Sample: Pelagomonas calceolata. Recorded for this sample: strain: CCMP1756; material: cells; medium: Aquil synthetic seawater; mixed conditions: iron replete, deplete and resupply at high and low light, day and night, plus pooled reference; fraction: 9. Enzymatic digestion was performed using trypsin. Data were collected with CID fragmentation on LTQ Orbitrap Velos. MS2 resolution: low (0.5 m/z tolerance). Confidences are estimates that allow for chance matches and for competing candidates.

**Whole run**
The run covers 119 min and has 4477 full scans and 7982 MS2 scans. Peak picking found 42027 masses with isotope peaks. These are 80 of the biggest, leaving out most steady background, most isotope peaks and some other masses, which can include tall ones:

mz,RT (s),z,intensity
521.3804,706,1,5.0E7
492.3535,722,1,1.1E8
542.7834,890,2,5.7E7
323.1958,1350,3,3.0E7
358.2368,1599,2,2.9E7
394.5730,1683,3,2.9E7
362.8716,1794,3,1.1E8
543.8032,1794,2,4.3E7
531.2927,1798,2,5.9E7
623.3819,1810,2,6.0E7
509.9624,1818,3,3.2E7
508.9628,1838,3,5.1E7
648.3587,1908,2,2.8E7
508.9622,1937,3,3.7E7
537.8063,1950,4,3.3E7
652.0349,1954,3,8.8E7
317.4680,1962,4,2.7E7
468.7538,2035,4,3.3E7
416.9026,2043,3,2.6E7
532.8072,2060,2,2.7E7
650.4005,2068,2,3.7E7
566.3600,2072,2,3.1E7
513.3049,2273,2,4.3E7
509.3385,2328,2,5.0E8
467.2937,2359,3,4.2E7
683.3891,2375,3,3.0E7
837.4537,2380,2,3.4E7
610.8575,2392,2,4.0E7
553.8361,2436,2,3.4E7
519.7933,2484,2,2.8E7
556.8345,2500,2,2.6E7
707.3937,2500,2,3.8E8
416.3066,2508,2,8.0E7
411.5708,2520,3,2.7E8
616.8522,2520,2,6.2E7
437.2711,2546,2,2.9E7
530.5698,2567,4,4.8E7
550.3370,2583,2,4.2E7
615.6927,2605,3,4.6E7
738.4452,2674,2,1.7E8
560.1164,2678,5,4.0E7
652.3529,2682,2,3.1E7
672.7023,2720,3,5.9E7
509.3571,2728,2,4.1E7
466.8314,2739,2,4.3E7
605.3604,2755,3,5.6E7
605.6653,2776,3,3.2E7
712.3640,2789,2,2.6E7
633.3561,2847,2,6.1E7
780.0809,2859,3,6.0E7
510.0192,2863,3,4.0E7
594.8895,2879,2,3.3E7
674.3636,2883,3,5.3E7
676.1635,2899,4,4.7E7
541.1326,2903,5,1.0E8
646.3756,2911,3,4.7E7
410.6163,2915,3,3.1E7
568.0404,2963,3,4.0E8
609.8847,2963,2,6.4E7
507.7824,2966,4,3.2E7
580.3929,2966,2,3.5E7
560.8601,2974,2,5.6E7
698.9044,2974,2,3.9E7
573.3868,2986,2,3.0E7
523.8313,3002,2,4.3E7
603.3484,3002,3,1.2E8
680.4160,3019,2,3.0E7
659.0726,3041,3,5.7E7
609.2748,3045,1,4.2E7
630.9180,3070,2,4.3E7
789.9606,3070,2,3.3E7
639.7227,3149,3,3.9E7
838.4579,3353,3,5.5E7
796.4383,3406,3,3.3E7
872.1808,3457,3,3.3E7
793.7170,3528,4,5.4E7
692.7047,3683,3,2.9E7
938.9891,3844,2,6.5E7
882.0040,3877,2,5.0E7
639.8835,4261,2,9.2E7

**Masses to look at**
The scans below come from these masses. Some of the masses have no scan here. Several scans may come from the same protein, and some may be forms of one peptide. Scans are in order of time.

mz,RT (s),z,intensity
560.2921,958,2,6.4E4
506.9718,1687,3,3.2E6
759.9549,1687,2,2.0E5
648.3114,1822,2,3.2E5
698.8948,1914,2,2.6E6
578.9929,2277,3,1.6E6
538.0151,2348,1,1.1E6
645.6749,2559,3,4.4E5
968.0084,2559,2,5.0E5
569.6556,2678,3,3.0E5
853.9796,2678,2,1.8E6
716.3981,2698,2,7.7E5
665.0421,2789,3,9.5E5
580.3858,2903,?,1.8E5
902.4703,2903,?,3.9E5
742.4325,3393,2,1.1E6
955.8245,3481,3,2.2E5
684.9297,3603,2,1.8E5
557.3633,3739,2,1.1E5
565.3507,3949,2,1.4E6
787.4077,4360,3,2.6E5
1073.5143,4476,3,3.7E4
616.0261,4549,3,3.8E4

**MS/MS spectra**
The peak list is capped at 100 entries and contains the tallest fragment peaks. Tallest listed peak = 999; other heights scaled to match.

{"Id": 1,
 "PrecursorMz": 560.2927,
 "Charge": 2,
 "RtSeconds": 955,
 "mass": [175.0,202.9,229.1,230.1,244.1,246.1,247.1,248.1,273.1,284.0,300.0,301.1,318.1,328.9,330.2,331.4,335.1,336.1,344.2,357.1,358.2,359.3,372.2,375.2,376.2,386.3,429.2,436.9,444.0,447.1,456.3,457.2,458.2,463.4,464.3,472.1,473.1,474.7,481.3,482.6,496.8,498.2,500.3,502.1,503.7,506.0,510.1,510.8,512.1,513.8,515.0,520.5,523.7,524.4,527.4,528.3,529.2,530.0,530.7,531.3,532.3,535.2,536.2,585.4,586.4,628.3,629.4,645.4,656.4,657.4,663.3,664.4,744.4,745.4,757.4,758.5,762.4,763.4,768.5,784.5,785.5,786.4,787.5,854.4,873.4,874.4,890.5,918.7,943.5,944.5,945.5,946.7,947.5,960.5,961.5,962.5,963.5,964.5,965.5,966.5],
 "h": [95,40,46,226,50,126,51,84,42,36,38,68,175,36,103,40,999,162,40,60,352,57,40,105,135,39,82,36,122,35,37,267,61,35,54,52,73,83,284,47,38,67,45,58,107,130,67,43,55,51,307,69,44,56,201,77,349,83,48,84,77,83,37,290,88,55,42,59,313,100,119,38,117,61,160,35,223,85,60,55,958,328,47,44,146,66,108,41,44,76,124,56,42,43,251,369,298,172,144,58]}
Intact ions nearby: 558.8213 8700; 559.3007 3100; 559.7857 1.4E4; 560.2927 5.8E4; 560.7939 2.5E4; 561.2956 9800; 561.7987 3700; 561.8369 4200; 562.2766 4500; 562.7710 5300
Ions assigned: y1 +R at 175.0, y2 +C[Carbamidomethyl] at 335.1, y3 +E at 464.3, y4 +A at 535.2, y5 +Q at 663.3, y6 +V at 762.4, b1 +[TMT6plex]-Q at 358.2, b2 +V at 457.2, b3 +Q at 585.4, b4 +A at 656.4, b5 +E at 785.5, b6 +C[Carbamidomethyl] at 945.5, y2-NH3 at 318.1, y3-NH3 at 447.1, y5-H2O at 645.4, y6-H2O at 744.4, b5-NH3 at 768.5, a1 at 330.2, a2 at 429.2, b1 M+1 at 359.3, b2 M+1 at 458.2, y4 M+1 at 536.2, b3 M+1 at 586.4, b4 M+1 at 657.4, y5 M+1 at 664.4, y6 M+1 at 763.4, b5 M+1 at 786.4, b6 M+1 at 946.7
Peptide: [TMT6plex]-QVQAEC[Carbamidomethyl]R, 0.99
From: tRNA-binding domain-containing protein (PECAL_4P15670, A0A8J2SVV9)

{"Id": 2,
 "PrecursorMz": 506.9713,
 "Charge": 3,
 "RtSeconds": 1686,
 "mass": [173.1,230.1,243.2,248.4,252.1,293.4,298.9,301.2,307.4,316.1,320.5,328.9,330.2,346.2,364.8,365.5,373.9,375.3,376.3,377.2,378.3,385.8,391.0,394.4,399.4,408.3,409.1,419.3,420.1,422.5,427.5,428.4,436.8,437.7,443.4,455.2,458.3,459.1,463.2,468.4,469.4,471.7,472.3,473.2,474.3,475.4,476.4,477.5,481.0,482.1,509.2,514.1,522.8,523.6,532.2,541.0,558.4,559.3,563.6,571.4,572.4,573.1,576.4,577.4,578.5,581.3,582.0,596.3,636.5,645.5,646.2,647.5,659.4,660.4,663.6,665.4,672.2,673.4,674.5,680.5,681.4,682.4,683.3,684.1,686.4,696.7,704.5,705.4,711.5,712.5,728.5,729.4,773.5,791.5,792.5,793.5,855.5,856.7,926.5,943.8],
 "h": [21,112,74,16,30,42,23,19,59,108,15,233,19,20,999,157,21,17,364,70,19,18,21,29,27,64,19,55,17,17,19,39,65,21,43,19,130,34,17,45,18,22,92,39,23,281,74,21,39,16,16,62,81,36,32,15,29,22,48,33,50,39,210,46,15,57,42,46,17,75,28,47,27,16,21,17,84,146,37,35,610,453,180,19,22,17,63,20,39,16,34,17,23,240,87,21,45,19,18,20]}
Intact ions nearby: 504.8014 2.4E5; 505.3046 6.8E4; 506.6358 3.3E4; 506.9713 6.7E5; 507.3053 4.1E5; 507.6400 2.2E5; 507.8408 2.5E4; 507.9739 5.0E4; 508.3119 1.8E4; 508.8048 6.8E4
Ions assigned: y1 +K[TMT6plex] at 376.3, y2 +V at 475.4, y3 +T at 576.4, y4 +A at 647.5, y5 +G at 704.5, y6 +S at 791.5, b4 at 728.5, b4 2+ at 364.8, b5 2+ +S at 408.3, b6 2+ +G at 436.8, b7 2+ +A at 472.3, b8 2+ +T at 522.8, b9 2+ +V at 572.4, y2-NH3 at 458.3, y3-H2O at 558.4, b2-NH3 at 468.4, y1 M+1 at 377.2, y2-NH3 M+1 at 459.1, b2-NH3 M+1 at 469.4, y2 M+1 at 476.4, y3 M+1 at 577.4, y5 M+1 at 705.4, b4 M+1 at 729.4, y6 M+1 at 792.5
Peptide: [TMT6plex]-VRQDSGATVK[TMT6plex], 0.99
From: K Homology domain-containing protein (PECAL_6P08400, A0A8J2T296)

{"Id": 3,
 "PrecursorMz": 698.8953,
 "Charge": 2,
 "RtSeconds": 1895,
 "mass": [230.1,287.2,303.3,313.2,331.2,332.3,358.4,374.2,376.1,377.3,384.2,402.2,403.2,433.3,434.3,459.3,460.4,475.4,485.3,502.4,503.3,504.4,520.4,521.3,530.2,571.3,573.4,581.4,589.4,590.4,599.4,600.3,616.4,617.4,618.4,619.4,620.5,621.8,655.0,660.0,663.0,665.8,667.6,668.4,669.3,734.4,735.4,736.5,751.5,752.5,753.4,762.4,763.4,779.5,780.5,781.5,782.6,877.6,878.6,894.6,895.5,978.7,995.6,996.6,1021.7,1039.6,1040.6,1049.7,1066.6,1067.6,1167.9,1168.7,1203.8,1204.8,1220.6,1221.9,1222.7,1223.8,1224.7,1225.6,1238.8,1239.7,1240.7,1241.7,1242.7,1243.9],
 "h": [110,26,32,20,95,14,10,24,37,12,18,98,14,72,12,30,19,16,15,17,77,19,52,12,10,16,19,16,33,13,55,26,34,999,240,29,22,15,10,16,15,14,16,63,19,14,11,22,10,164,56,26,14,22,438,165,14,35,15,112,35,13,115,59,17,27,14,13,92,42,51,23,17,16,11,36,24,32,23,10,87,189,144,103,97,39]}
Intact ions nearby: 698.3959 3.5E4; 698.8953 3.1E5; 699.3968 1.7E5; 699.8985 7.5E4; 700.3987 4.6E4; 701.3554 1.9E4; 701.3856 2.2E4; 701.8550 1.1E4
Ions assigned: y2 +GK[TMT6plex] at 433.3, y3 +S at 520.4, y4 +P at 617.4, y5 +Y at 780.5, y6 +N at 894.6, y7 +T at 995.6, y8 +A at 1066.6, b1 +[TMT6plex]-T at 331.2, b2 +A at 402.2, a1 at 303.3, a2 at 374.2, a4 at 589.4, a5 at 752.5, b2 M+1 at 403.2, y2 M+1 at 434.3, y3 M+1 at 521.3, y4 M+1 at 618.4, y5 M+1 at 781.5, y6 M+1 at 895.5, y7 M+1 at 996.6, y8 M+1 at 1067.6
Peptide: [TMT6plex]-TATNYPSGK[TMT6plex], 0.99
From: peptidylprolyl isomerase (PECAL_4P12630, A0A8J2SJD6)

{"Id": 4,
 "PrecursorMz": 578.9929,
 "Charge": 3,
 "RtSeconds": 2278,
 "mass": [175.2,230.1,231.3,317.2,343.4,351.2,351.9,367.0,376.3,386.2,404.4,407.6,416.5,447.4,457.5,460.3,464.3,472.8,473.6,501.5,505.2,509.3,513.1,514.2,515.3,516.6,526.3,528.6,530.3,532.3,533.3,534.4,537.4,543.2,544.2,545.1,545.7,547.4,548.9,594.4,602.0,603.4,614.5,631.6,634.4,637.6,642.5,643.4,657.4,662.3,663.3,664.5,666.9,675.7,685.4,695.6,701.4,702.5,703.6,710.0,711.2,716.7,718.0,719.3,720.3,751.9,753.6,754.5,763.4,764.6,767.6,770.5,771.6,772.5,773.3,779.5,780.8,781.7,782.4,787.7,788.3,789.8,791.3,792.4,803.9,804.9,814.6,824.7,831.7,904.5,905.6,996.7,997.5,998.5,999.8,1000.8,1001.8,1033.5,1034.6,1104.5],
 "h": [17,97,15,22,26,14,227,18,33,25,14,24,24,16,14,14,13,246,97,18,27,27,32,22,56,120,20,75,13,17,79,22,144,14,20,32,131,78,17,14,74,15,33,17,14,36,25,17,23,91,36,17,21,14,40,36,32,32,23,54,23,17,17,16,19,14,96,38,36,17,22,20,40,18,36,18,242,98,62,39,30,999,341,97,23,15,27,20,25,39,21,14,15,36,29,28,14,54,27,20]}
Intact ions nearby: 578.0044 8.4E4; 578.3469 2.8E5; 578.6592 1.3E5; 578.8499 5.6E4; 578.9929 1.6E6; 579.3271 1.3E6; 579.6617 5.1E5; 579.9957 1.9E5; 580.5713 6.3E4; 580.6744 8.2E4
Ions assigned: y4 2+ at 351.9, y5 2+ +E at 416.5, y6 2+ +I at 472.8, y7 2+ +E at 537.4, y8 2+ +E at 602.0, y10 2+ +SE at 710.0, b1 +[TMT6plex]-S at 317.2, b3 +SE at 533.3, b4 +E at 662.3, b5 +E at 791.3, b6 +I at 904.5, b7 +E at 1033.5, b8 +A at 1104.5, b10 2+ +VK[TMT6plex] at 780.8, b2-H2O at 386.2, a2 at 376.3, a3 at 505.2, b3 M+1 at 534.4, b4 M+1 at 663.3, b5 M+1 at 792.4, b6 M+1 at 905.6, b7 M+1 at 1034.6
Peptide: [TMT6plex]-SSEEEIEAVK[TMT6plex]R, 0.99
From: Transcription elongation factor spt6 (PECAL_6P02290, A0A8J2SZ72)

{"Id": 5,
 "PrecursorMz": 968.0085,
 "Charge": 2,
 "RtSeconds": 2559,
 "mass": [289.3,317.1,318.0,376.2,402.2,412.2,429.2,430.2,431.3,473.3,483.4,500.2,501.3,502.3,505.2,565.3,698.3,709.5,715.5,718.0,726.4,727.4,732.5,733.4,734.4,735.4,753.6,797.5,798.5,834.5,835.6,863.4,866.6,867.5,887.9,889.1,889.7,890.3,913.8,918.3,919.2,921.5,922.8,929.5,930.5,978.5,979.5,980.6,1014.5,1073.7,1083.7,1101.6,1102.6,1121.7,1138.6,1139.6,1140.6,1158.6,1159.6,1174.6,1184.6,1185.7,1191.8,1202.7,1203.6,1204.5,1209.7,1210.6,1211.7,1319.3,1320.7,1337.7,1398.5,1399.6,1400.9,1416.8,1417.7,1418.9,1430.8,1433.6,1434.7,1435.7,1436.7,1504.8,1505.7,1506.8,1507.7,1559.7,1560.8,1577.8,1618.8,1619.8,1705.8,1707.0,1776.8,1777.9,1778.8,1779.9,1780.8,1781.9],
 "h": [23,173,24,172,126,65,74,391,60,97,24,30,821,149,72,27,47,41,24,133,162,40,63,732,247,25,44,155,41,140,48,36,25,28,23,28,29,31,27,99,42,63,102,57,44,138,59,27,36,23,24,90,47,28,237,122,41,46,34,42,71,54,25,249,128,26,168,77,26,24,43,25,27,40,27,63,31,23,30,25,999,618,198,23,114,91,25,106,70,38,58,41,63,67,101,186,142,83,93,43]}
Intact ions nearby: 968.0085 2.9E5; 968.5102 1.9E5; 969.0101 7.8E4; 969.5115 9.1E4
Ions assigned: y1 +K[TMT6plex] at 376.2, y2 +E at 505.2, y4 +PM at 733.4, y5 +T at 834.5, y6 +S at 921.5, y7 +G at 978.5, y8 +C[Carbamidomethyl] at 1138.6, y9 +A at 1209.7, y10 +Q at 1337.7, y11 +P at 1434.7, y11 2+ at 718.0, y12 +A at 1505.7, y13 +L at 1618.8, b1 +[TMT6plex]-S at 317.1, b2 +L at 430.2, b3 +A at 501.3, b5 +PQ at 726.4, b6 +A at 797.5, b8 +C[Carbamidomethyl]G at 1014.5, b9 +S at 1101.6, b10 +T at 1202.7, b12 +PM at 1430.8, b13 +E at 1559.7, y10-NH3 at 1320.7, b2-H2O at 412.2, b3-H2O at 483.4, b5-NH3 at 709.5, b10-H2O at 1184.6, a1 at 289.3, a2 at 402.2, a3 at 473.3, a7 at 929.5, a10 at 1174.6, b2 M+1 at 431.3, b3 M+1 at 502.3, b5 M+1 at 727.4, y4 M+1 at 734.4, b6 M+1 at 798.5, y5 M+1 at 835.6, y7 M+1 at 979.5, b9 M+1 at 1102.6, y8 M+1 at 1139.6, b10 M+1 at 1203.6, y9 M+1 at 1210.6, y11 M+1 at 1435.7, y12 M+1 at 1506.8, b13 M+1 at 1560.8, y13 M+1 at 1619.8
Peptide: [TMT6plex]-SLAPQAC[Carbamidomethyl]GSTPMEK[TMT6plex], 0.99
From: tRNA-binding domain-containing protein (PECAL_4P15670, A0A8J2SVV9)

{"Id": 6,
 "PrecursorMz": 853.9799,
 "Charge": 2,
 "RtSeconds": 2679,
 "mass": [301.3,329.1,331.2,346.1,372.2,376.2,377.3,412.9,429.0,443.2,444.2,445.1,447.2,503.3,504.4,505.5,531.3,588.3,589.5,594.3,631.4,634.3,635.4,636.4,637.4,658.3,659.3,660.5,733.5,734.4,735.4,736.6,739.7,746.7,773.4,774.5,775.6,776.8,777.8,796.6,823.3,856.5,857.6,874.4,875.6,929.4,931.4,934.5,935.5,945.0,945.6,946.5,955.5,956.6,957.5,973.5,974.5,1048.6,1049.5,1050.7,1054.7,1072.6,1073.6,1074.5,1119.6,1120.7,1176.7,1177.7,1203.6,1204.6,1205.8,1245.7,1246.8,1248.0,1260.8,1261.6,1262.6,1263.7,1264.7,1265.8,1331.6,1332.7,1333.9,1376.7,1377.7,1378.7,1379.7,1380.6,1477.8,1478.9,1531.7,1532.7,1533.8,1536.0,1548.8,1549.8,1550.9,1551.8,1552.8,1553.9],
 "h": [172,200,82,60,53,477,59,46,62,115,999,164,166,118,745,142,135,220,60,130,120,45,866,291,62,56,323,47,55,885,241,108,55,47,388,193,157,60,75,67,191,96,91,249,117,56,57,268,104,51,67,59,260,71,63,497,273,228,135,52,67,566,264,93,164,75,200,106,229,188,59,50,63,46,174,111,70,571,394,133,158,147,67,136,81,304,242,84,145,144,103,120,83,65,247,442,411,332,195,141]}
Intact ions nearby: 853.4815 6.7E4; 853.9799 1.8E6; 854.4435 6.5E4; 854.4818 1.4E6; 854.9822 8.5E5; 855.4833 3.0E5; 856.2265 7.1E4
Ions assigned: y1 +K[TMT6plex] at 376.2, y2 +A at 447.2, y3 +G at 504.4, y4 +M at 635.4, y5 +V at 734.4, y7 +TV at 934.5, y8 +N at 1048.6, y9 +A at 1119.6, y10 +G at 1176.7, y11 +S at 1263.7, y12 +D at 1378.7, b1 +[TMT6plex]-V at 329.1, b2 +D at 444.2, b3 +S at 531.3, b4 +G at 588.3, b5 +A at 659.3, b6 +N at 773.4, b7 +T at 874.4, b8 +V at 973.5, b9 +V at 1072.6, b10 +M at 1203.6, b12 +GA at 1331.6, y11-H2O at 1245.7, y11-NH3 at 1246.8, b7-H2O at 856.5, b8-H2O at 955.5, a1 at 301.3, a3 at 503.3, a5 at 631.4, y1 M+1 at 377.3, b2 M+1 at 445.1, y3 M+1 at 505.5, b4 M+1 at 589.5, y4 M+1 at 636.4, b5 M+1 at 660.5, y5 M+1 at 735.4, b6 M+1 at 774.5, b7 M+1 at 875.6, y7 M+1 at 935.5, b8 M+1 at 974.5, y8 M+1 at 1049.5, b9 M+1 at 1073.6, y9 M+1 at 1120.7, y10 M+1 at 1177.7, b10 M+1 at 1204.6, y11 M+1 at 1264.7, b12 M+1 at 1332.7, y12 M+1 at 1379.7
Peptide: [TMT6plex]-VDSGANTVVMGAK[TMT6plex], 0.99
From: Eukaryotic translation initiation factor 3 subunit E (PECAL_2P20220, A0A8J2X072)

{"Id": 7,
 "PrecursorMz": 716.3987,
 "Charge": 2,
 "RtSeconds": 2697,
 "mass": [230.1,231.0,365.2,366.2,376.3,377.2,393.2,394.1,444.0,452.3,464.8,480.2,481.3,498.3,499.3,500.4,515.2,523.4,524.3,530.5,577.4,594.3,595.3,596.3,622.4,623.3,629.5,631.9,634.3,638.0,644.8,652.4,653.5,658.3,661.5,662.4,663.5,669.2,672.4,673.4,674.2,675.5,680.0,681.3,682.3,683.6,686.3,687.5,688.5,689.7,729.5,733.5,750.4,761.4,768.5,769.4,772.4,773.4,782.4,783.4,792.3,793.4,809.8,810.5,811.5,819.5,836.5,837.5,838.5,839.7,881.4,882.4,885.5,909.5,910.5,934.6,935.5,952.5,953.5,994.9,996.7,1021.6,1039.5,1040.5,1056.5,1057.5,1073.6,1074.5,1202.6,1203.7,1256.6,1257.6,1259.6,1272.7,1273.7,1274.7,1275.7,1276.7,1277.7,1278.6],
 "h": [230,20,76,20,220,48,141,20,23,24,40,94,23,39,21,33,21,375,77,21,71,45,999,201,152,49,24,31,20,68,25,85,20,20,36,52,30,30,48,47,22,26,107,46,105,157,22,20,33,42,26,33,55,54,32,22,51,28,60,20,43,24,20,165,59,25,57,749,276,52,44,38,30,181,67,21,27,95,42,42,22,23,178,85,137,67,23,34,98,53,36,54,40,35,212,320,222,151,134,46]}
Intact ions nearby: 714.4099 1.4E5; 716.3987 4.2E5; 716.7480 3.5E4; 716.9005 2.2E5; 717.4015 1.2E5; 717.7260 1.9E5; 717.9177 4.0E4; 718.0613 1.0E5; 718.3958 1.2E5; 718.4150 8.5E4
Ions assigned: y1 +K[TMT6plex] at 376.3, y2 +F at 523.4, y3 +V at 622.4, y4 +Q at 750.4, y5 +S at 837.5, y6 +D at 952.5, y7 +S at 1039.5, b1 +[TMT6plex]-Y at 393.2, b2 +S at 480.2, b3 +D at 595.3, b4 +S at 682.3, b5 +Q at 810.5, b6 +V at 909.5, b7 +F at 1056.5, y4-NH3 at 733.5, y5-H2O at 819.5, y6-H2O at 934.6, y6-NH3 at 935.5, y7-H2O at 1021.6, b3-H2O at 577.4, b5-H2O at 792.3, a1 at 365.2, a2 at 452.3, a5 at 782.4, a6 at 881.4, y1 M+1 at 377.2, b1 M+1 at 394.1, b2 M+1 at 481.3, y2 M+1 at 524.3, b3 M+1 at 596.3, y3 M+1 at 623.3, b5 M+1 at 811.5, y5 M+1 at 838.5, b6 M+1 at 910.5, y6 M+1 at 953.5, y7 M+1 at 1040.5, b7 M+1 at 1057.5
Peptide: [TMT6plex]-YSDSQVFK[TMT6plex], 0.99
From: Cullin N-terminal domain-containing protein (PECAL_1P18700, A0A8J2WEN0)

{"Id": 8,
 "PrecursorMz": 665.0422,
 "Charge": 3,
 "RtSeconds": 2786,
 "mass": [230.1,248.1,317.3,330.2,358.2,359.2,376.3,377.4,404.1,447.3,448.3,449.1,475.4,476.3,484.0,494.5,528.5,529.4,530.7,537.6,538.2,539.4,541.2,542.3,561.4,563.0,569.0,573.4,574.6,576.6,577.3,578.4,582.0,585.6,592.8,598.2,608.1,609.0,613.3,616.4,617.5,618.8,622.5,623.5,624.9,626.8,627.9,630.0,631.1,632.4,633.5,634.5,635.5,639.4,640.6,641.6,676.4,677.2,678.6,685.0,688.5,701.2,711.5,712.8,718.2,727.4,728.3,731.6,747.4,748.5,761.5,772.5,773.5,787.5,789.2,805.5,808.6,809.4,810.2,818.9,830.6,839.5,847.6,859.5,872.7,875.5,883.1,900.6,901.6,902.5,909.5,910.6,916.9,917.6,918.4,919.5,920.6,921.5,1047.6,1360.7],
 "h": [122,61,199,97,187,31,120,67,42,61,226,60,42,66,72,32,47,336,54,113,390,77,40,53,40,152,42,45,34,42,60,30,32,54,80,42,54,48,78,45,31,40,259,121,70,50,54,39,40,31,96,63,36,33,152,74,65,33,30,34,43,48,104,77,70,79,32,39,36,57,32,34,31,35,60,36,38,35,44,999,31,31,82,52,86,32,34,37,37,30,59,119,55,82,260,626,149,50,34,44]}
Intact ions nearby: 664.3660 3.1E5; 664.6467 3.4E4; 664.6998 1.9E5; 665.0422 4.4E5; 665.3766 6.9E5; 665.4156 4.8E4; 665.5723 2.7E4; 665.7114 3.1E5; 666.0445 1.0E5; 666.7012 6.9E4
Ions assigned: y3 +K[TMT6plex]TR at 633.5, y3 2+ at 317.3, y4 +D at 748.5, y5 +V at 847.6, y7 2+ +QV at 538.2, y12 2+ at 818.9, b1 +[TMT6plex]-Q at 358.2, b3 +PS at 542.3, b6 +VYD at 919.5, b7 +Q at 1047.6, b10 +VVD at 1360.7, b11 2+ +K[TMT6plex] at 859.5, a1 at 330.2, b1 M+1 at 359.2, b6 M+1 at 920.6
Peptide: [TMT6plex]-QPSVYDQVVDK[TMT6plex]TR, 0.99
From: Eukaryotic translation initiation factor 3 subunit E (PECAL_2P20220, A0A8J2X072)

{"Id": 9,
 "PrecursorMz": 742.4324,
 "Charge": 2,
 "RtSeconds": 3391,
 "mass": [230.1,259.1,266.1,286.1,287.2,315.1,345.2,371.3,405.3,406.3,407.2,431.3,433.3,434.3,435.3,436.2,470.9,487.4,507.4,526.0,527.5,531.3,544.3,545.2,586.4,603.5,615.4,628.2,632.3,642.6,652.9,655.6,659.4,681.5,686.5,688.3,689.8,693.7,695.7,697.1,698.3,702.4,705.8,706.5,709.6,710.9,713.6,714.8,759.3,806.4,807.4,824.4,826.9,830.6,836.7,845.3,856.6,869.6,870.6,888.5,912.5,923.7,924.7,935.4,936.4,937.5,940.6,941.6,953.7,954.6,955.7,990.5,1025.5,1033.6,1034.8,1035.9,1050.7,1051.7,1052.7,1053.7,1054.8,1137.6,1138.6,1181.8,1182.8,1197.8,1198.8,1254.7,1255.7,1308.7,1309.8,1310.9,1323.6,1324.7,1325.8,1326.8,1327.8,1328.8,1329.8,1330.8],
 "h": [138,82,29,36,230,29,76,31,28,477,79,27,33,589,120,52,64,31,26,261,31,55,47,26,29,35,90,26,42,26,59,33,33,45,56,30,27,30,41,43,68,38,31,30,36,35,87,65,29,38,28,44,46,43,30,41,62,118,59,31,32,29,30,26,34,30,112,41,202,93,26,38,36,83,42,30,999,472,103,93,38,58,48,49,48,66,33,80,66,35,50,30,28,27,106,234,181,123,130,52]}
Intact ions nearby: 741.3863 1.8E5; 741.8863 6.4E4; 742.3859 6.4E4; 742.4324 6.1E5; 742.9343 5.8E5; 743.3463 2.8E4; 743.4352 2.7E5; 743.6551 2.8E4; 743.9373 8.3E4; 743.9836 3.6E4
Ions assigned: y3 +QQR at 431.3, y4 +L at 544.3, y5 +A at 615.4, y7 +LQ at 856.6, y8 +P at 953.7, y9 +P at 1050.7, y9 2+ at 526.0, y10 +F at 1197.8, b1 +[TMT6plex]-G at 287.2, b2 +F at 434.3, b3 +P at 531.3, b6 +PLQ at 869.6, b7 +A at 940.6, b9 +LQ at 1181.8, b10 +Q at 1309.8, y9-NH3 at 1033.6, a1 at 259.1, a2 at 406.3, a5 at 713.6, b2 M+1 at 435.3, b6 M+1 at 870.6, b7 M+1 at 941.6, y8 M+1 at 954.6, y9-NH3 M+1 at 1034.8, y9 M+1 at 1051.7, y10 M+1 at 1198.8, b10 M+1 at 1310.9
Peptide: [TMT6plex]-GFPPLQALQQR, 0.99
From: Eukaryotic translation initiation factor 3 subunit E (PECAL_2P20220, A0A8J2X072)

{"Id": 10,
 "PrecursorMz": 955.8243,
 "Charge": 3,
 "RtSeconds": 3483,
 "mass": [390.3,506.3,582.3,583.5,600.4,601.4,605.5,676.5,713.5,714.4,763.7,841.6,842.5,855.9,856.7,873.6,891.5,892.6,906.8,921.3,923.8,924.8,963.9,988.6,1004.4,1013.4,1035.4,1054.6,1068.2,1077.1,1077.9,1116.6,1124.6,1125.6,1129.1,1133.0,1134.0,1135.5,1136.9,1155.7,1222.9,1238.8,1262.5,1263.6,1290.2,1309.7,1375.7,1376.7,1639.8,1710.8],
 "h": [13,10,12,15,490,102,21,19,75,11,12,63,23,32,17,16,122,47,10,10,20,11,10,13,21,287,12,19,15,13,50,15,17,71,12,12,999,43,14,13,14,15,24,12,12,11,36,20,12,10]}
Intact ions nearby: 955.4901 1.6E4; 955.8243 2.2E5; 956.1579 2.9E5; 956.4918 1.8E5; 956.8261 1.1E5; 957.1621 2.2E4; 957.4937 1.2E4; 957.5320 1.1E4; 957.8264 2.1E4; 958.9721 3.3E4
Ions assigned: y5 at 600.4, y6 +I at 713.5, y7 +Q at 841.6, b3 +[TMT6plex]-EFV at 605.5, b6 +ASQ at 891.5, b8 +PF at 1135.5, b13 at 1639.8, b14 +A at 1710.8, b14 2+ at 855.9, b17 2+ +TNV at 1013.4, b19 2+ +QI at 1134.0, y5 M+1 at 601.4, y6 M+1 at 714.4, y7 M+1 at 842.5, b6 M+1 at 892.6
Peptide: [TMT6plex]-EFVASQPFSSSDQATNVQIPLTNR, 0.99
From: B box-type domain-containing protein (PECAL_1P15180, A0A8J2WQT3)

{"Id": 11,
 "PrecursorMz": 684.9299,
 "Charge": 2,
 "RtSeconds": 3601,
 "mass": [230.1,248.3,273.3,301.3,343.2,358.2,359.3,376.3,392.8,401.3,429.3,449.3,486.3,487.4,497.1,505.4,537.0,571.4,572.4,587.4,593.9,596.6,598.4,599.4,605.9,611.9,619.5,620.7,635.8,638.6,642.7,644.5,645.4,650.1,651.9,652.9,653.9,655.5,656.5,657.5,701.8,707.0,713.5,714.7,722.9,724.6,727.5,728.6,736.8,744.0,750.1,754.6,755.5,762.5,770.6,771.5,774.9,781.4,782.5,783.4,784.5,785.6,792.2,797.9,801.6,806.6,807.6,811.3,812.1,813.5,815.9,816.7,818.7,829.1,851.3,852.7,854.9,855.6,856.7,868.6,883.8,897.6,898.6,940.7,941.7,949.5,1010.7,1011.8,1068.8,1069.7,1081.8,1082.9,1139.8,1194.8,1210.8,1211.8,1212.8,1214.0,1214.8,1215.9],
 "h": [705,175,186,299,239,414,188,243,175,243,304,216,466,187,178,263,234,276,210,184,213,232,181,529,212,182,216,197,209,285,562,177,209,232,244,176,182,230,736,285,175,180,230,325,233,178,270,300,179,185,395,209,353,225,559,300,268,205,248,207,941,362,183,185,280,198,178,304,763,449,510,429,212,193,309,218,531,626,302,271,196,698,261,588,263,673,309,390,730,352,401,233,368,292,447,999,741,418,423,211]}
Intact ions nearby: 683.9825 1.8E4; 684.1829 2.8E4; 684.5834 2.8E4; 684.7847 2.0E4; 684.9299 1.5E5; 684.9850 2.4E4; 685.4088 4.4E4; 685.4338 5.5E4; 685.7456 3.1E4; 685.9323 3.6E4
Ions assigned: y3 +ALR at 359.3, y6 +GLL at 642.7, y7 +A at 713.5, y8 +G at 770.6, y10 +GL at 940.7, y11 +A at 1011.8, y12 +G at 1068.8, b1 +[TMT6plex]-A at 301.3, b2 +G at 358.2, b3 +A at 429.3, b4 +G at 486.3, b5 +L at 599.4, b6 +G at 656.5, b7 +A at 727.5, b8 +G at 784.5, b9 +L at 897.6, b10 +L at 1010.7, b11 +A at 1081.8, b12 +L at 1194.8, a1 at 273.3, a3 at 401.3, a5 at 571.4, b4 M+1 at 487.4, b6 M+1 at 657.5, y8 M+1 at 771.5, b8 M+1 at 785.6, b9 M+1 at 898.6, y10 M+1 at 941.7, y12 M+1 at 1069.7, b11 M+1 at 1082.9
Peptide: [TMT6plex]-AGAGLGAGLLALR, 0.99
From: Chloride channel protein (PECAL_2P15220, A0A8J2WZT9)

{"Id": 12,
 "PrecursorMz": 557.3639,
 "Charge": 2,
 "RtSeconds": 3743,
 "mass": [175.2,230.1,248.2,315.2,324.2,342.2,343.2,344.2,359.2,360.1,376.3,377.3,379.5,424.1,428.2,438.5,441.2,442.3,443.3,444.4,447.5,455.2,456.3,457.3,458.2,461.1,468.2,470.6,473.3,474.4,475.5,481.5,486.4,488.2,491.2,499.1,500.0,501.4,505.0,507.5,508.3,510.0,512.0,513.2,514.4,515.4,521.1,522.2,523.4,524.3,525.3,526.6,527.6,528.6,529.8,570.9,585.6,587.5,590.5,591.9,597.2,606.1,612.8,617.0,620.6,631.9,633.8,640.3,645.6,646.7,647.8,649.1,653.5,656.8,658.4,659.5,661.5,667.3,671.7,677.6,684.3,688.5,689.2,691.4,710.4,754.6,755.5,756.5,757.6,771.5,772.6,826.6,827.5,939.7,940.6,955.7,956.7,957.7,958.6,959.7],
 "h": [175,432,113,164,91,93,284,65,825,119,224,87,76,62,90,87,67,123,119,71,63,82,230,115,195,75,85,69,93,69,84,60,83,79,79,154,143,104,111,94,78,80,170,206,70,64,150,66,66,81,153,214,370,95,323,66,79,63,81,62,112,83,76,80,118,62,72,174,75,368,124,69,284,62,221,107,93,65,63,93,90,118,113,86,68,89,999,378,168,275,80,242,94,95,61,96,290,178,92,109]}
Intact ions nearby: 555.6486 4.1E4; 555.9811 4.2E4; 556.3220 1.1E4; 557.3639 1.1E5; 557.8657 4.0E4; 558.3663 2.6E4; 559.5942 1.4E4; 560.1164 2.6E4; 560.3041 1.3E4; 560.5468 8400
Ions assigned: y1 +R at 175.2, y3 +AL at 359.2, y6 +ALD at 658.4, y7 +L at 771.5, b1 +[TMT6plex]-L at 343.2, b2 +L at 456.3, b3 +A at 527.6, b5 +LD at 755.5, b6 +A at 826.6, b7 +L at 939.7, y3 M+1 at 360.1, b3 M+1 at 528.6, y6 M+1 at 659.5, b5 M+1 at 756.5, y7 M+1 at 772.6, b6 M+1 at 827.5, b7 M+1 at 940.6
Peptide: [TMT6plex]-LLALDALR, 0.95
From: Sec39 domain-containing protein (PECAL_3P16830, A0A8J2SPC7)

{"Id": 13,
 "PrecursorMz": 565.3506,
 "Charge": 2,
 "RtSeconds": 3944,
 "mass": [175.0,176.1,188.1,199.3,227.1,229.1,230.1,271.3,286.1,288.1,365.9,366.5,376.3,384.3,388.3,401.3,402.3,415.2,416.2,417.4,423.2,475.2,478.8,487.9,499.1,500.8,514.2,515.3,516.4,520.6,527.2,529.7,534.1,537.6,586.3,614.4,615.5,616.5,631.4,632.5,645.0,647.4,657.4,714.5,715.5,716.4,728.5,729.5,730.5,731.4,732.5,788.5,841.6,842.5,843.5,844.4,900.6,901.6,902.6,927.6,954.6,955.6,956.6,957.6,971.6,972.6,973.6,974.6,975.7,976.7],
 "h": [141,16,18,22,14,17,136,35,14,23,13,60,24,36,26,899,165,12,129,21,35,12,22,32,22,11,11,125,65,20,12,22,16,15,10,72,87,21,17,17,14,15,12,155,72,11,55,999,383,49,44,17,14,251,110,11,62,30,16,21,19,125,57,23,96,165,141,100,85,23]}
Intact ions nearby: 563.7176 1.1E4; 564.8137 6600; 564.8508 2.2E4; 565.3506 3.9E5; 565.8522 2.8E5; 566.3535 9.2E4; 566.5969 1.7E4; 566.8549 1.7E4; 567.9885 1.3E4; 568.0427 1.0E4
Ions assigned: y1 +R at 175.0, y2 +I at 288.1, y3 +L at 401.3, y5 +VD at 615.5, y6 +V at 714.5, b1 +[TMT6plex]-W at 416.2, b2 +V at 515.3, b3 +V at 614.4, b4 +D at 729.5, b5 +L at 842.5, b6 +I at 955.6, y2-NH3 at 271.3, y3-NH3 at 384.3, a1 at 388.3, y3 M+1 at 402.3, b1 M+1 at 417.4, y5 M+1 at 616.5, y6 M+1 at 715.5, b4 M+1 at 730.5, b5 M+1 at 843.5, b6 M+1 at 956.6
Peptide: [TMT6plex]-WVVDLIR, 0.99
From: Eukaryotic translation initiation factor 3 subunit E (PECAL_2P20220, A0A8J2X072)

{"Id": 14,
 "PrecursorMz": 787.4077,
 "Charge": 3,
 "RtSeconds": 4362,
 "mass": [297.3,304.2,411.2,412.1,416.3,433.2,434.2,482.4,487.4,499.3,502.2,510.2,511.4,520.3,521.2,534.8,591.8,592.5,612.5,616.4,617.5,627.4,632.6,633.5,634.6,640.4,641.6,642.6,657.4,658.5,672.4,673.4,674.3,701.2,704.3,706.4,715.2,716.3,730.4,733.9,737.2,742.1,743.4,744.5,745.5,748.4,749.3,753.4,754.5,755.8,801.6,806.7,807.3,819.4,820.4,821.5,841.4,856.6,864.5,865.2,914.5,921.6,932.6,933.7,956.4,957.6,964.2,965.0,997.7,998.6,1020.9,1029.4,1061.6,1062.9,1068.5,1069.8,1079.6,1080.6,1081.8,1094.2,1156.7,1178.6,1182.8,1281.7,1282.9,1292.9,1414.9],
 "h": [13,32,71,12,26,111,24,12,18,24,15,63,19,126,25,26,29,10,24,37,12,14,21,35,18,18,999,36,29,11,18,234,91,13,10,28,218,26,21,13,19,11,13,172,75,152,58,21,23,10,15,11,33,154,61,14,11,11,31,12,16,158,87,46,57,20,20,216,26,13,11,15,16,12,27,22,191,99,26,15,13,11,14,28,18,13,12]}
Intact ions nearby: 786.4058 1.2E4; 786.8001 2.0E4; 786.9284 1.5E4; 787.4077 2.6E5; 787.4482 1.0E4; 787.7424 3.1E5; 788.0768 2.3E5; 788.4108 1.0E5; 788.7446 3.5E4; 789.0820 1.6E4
Ions assigned: y2 +ER at 304.2, y3 +E at 433.2, y4 +S at 520.3, y5 +L at 633.5, y6 +D at 748.4, y7 +A at 819.4, y8 +I at 932.6, y9 +F at 1079.6, b1 +[TMT6plex]-W at 416.3, b4 +AEG at 673.4, b8 at 997.7, b9 +A at 1068.5, b11 +NV at 1281.7, b11 2+ at 641.6, b12 2+ +F at 715.2, y6-H2O at 730.4, b5-H2O at 754.5, b11-H2O 2+ at 632.6, a5 at 744.5, y3 M+1 at 434.2, y4 M+1 at 521.2, y5 M+1 at 634.6, b4 M+1 at 674.3, y6 M+1 at 749.3, y7 M+1 at 820.4, y8 M+1 at 933.7, b8 M+1 at 998.6, y9 M+1 at 1080.6, b11 M+1 at 1282.9
Peptide: [TMT6plex]-WAEGVPGAANVFIADLSEER, 0.99
From: Threonylcarbamoyl-AMP synthase (PCAL00307_LOCUS17771, A0A7S4EBV9)

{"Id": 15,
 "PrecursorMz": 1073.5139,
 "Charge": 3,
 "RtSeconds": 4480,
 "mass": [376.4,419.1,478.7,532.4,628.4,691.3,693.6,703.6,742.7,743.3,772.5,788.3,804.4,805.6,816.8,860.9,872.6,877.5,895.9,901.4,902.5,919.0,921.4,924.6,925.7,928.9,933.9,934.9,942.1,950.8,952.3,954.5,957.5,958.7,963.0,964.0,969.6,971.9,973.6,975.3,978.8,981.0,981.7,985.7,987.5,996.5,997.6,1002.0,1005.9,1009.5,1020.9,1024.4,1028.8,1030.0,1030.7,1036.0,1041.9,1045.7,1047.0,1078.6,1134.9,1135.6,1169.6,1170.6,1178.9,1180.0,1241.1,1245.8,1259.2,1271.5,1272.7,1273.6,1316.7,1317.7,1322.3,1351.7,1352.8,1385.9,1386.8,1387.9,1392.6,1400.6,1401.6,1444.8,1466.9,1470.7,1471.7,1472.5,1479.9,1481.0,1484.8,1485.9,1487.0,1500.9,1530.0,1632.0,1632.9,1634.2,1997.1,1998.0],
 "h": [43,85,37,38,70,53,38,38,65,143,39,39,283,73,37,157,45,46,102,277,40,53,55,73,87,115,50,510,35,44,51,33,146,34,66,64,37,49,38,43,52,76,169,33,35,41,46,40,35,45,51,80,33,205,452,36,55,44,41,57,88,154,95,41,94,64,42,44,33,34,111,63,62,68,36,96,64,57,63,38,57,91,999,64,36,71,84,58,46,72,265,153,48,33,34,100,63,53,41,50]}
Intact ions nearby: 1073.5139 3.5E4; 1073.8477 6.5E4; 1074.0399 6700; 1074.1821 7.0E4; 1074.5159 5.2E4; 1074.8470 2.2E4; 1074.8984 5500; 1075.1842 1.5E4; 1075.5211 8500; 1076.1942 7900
Ions assigned: y4 at 419.1, b5 at 691.3, b6 +I at 804.4, b7 +P at 901.4, b11 at 1272.7, b12 +L at 1385.9, b13 +V at 1484.8, b14 +F at 1632.0, b18 2+ at 1078.6, b19 2+ +L at 1134.9, b20 2+ +S at 1178.9, b24 2+ at 1400.6, b26 2+ +SA at 1479.9, b8-H2O at 954.5, b13-H2O at 1466.9, b20-H2O 2+ at 1169.6, b26-H2O 2+ at 1470.7, b6 M+1 at 805.6, b7 M+1 at 902.5, b11 M+1 at 1273.6, b13 M+1 at 1485.9, b14 M+1 at 1632.9
Peptide: [TMT6plex]-AMGSDIPANSVLVFTM[Oxidation]EM[Oxidation]LSC[Carbamidomethyl]QGVSAEL, 0.90
From: peptidylprolyl isomerase (PECAL_4P12630, A0A8J2SJD6)

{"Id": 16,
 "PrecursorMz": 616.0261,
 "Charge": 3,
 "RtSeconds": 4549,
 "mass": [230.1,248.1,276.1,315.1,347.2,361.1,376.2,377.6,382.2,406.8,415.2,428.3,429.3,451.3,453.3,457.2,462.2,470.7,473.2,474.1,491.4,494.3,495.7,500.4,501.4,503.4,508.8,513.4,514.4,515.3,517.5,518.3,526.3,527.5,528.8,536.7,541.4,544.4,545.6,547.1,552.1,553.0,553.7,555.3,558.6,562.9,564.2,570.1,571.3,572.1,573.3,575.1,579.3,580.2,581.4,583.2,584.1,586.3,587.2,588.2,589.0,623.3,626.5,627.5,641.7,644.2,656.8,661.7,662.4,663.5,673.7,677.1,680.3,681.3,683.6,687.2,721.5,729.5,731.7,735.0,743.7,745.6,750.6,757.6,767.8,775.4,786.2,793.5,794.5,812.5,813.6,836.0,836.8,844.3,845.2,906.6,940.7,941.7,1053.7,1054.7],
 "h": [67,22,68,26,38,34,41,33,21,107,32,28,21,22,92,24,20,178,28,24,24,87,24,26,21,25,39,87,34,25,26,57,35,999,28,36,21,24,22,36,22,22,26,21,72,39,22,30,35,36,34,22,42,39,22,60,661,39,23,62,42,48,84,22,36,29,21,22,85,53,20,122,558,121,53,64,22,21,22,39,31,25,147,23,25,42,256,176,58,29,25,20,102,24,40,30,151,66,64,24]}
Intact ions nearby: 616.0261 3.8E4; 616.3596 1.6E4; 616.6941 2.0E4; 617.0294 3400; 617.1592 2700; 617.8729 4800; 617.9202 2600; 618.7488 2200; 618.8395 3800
Ions assigned: y2 +TR at 276.1, y3 +A at 347.2, y4 +F at 494.3, y5 +E at 623.3, y6 +G at 680.3, y7 +L at 793.5, b3 +[TMT6plex]-LAV at 513.4, b4 +L at 626.5, b5 +G at 683.6, b6 +E at 812.5, b6 2+ at 406.8, b7 +Q at 940.7, b7 2+ at 470.7, b8 +L at 1053.7, b8 2+ at 527.5, b9 2+ +L at 584.1, b11 2+ +GE at 677.1, b12 2+ +F at 750.6, b13 2+ +A at 786.2, b14 2+ +T at 836.8, y6-H2O at 662.4, b3 M+1 at 514.4, b4 M+1 at 627.5, y6 M+1 at 681.3, b7 M+1 at 941.7, b8 M+1 at 1054.7
Peptide: [TMT6plex]-LAVLGEQLLGEFATR, 0.99
From: PUM-HD domain-containing protein (PECAL_3P08530, A0A8J2SNU4)

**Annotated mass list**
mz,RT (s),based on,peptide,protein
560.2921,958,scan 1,[TMT6plex]-QVQAEC[Carbamidomethyl]R,tRNA-binding domain-containing protein (A0A8J2SVV9)
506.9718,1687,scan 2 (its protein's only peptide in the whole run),[TMT6plex]-VRQDSGATVK[TMT6plex],K Homology domain-containing protein (A0A8J2T296) (rests on one peptide)
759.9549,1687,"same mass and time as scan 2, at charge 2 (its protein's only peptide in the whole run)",[TMT6plex]-VRQDSGATVK[TMT6plex],K Homology domain-containing protein (A0A8J2T296) (rests on one peptide)
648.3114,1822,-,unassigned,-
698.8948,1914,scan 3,[TMT6plex]-TATNYPSGK[TMT6plex],peptidylprolyl isomerase (A0A8J2SJD6)
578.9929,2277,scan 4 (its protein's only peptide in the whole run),[TMT6plex]-SSEEEIEAVK[TMT6plex]R,Transcription elongation factor spt6 (A0A8J2SZ72) (rests on one peptide)
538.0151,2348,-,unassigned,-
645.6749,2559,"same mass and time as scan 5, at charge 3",[TMT6plex]-SLAPQAC[Carbamidomethyl]GSTPMEK[TMT6plex],tRNA-binding domain-containing protein (A0A8J2SVV9)
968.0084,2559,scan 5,[TMT6plex]-SLAPQAC[Carbamidomethyl]GSTPMEK[TMT6plex],tRNA-binding domain-containing protein (A0A8J2SVV9)
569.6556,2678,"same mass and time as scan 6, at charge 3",[TMT6plex]-VDSGANTVVMGAK[TMT6plex],Eukaryotic translation initiation factor 3 subunit E (A0A8J2X072)
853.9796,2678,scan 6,[TMT6plex]-VDSGANTVVMGAK[TMT6plex],Eukaryotic translation initiation factor 3 subunit E (A0A8J2X072)
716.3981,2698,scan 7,[TMT6plex]-YSDSQVFK[TMT6plex],Cullin N-terminal domain-containing protein (A0A8J2WEN0)
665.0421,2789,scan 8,[TMT6plex]-QPSVYDQVVDK[TMT6plex]TR,Eukaryotic translation initiation factor 3 subunit E (A0A8J2X072)
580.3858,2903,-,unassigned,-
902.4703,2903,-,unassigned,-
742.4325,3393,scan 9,[TMT6plex]-GFPPLQALQQR,Eukaryotic translation initiation factor 3 subunit E (A0A8J2X072)
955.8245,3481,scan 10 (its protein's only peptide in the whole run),[TMT6plex]-EFVASQPFSSSDQATNVQIPLTNR,B box-type domain-containing protein (A0A8J2WQT3) (rests on one peptide)
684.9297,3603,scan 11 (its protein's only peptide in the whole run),[TMT6plex]-AGAGLGAGLLALR,Chloride channel protein (A0A8J2WZT9) (rests on one peptide)
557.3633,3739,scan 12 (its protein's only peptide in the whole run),[TMT6plex]-LLALDALR,Sec39 domain-containing protein (A0A8J2SPC7) (rests on one peptide)
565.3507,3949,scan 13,[TMT6plex]-WVVDLIR,Eukaryotic translation initiation factor 3 subunit E (A0A8J2X072)
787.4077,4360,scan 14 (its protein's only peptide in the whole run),[TMT6plex]-WAEGVPGAANVFIADLSEER,Threonylcarbamoyl-AMP synthase (A0A7S4EBV9) (rests on one peptide)
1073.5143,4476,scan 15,[TMT6plex]-AMGSDIPANSVLVFTM[Oxidation]EM[Oxidation]LSC[Carbamidomethyl]QGVSAEL,peptidylprolyl isomerase (A0A8J2SJD6)
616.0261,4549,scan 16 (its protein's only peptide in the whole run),[TMT6plex]-LAVLGEQLLGEFATR,PUM-HD domain-containing protein (A0A8J2SNU4) (rests on one peptide)

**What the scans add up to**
- Scans 1 and 5: 2 peptides of tRNA-binding domain-containing protein (PECAL_4P15670, A0A8J2SVV9). These scans cover residues 153-166 and 231-237 of its 487 residues.
- Scans 3 and 15: 2 peptides of peptidylprolyl isomerase (PECAL_4P12630, A0A8J2SJD6). These scans cover residues 73-81 and 131-158 of its 158 residues.
- Scans 6, 8, 9 and 13: 4 peptides of Eukaryotic translation initiation factor 3 subunit E (PECAL_2P20220, A0A8J2X072). These scans cover residues 222-232, 387-393 and 401-426 of its 447 residues.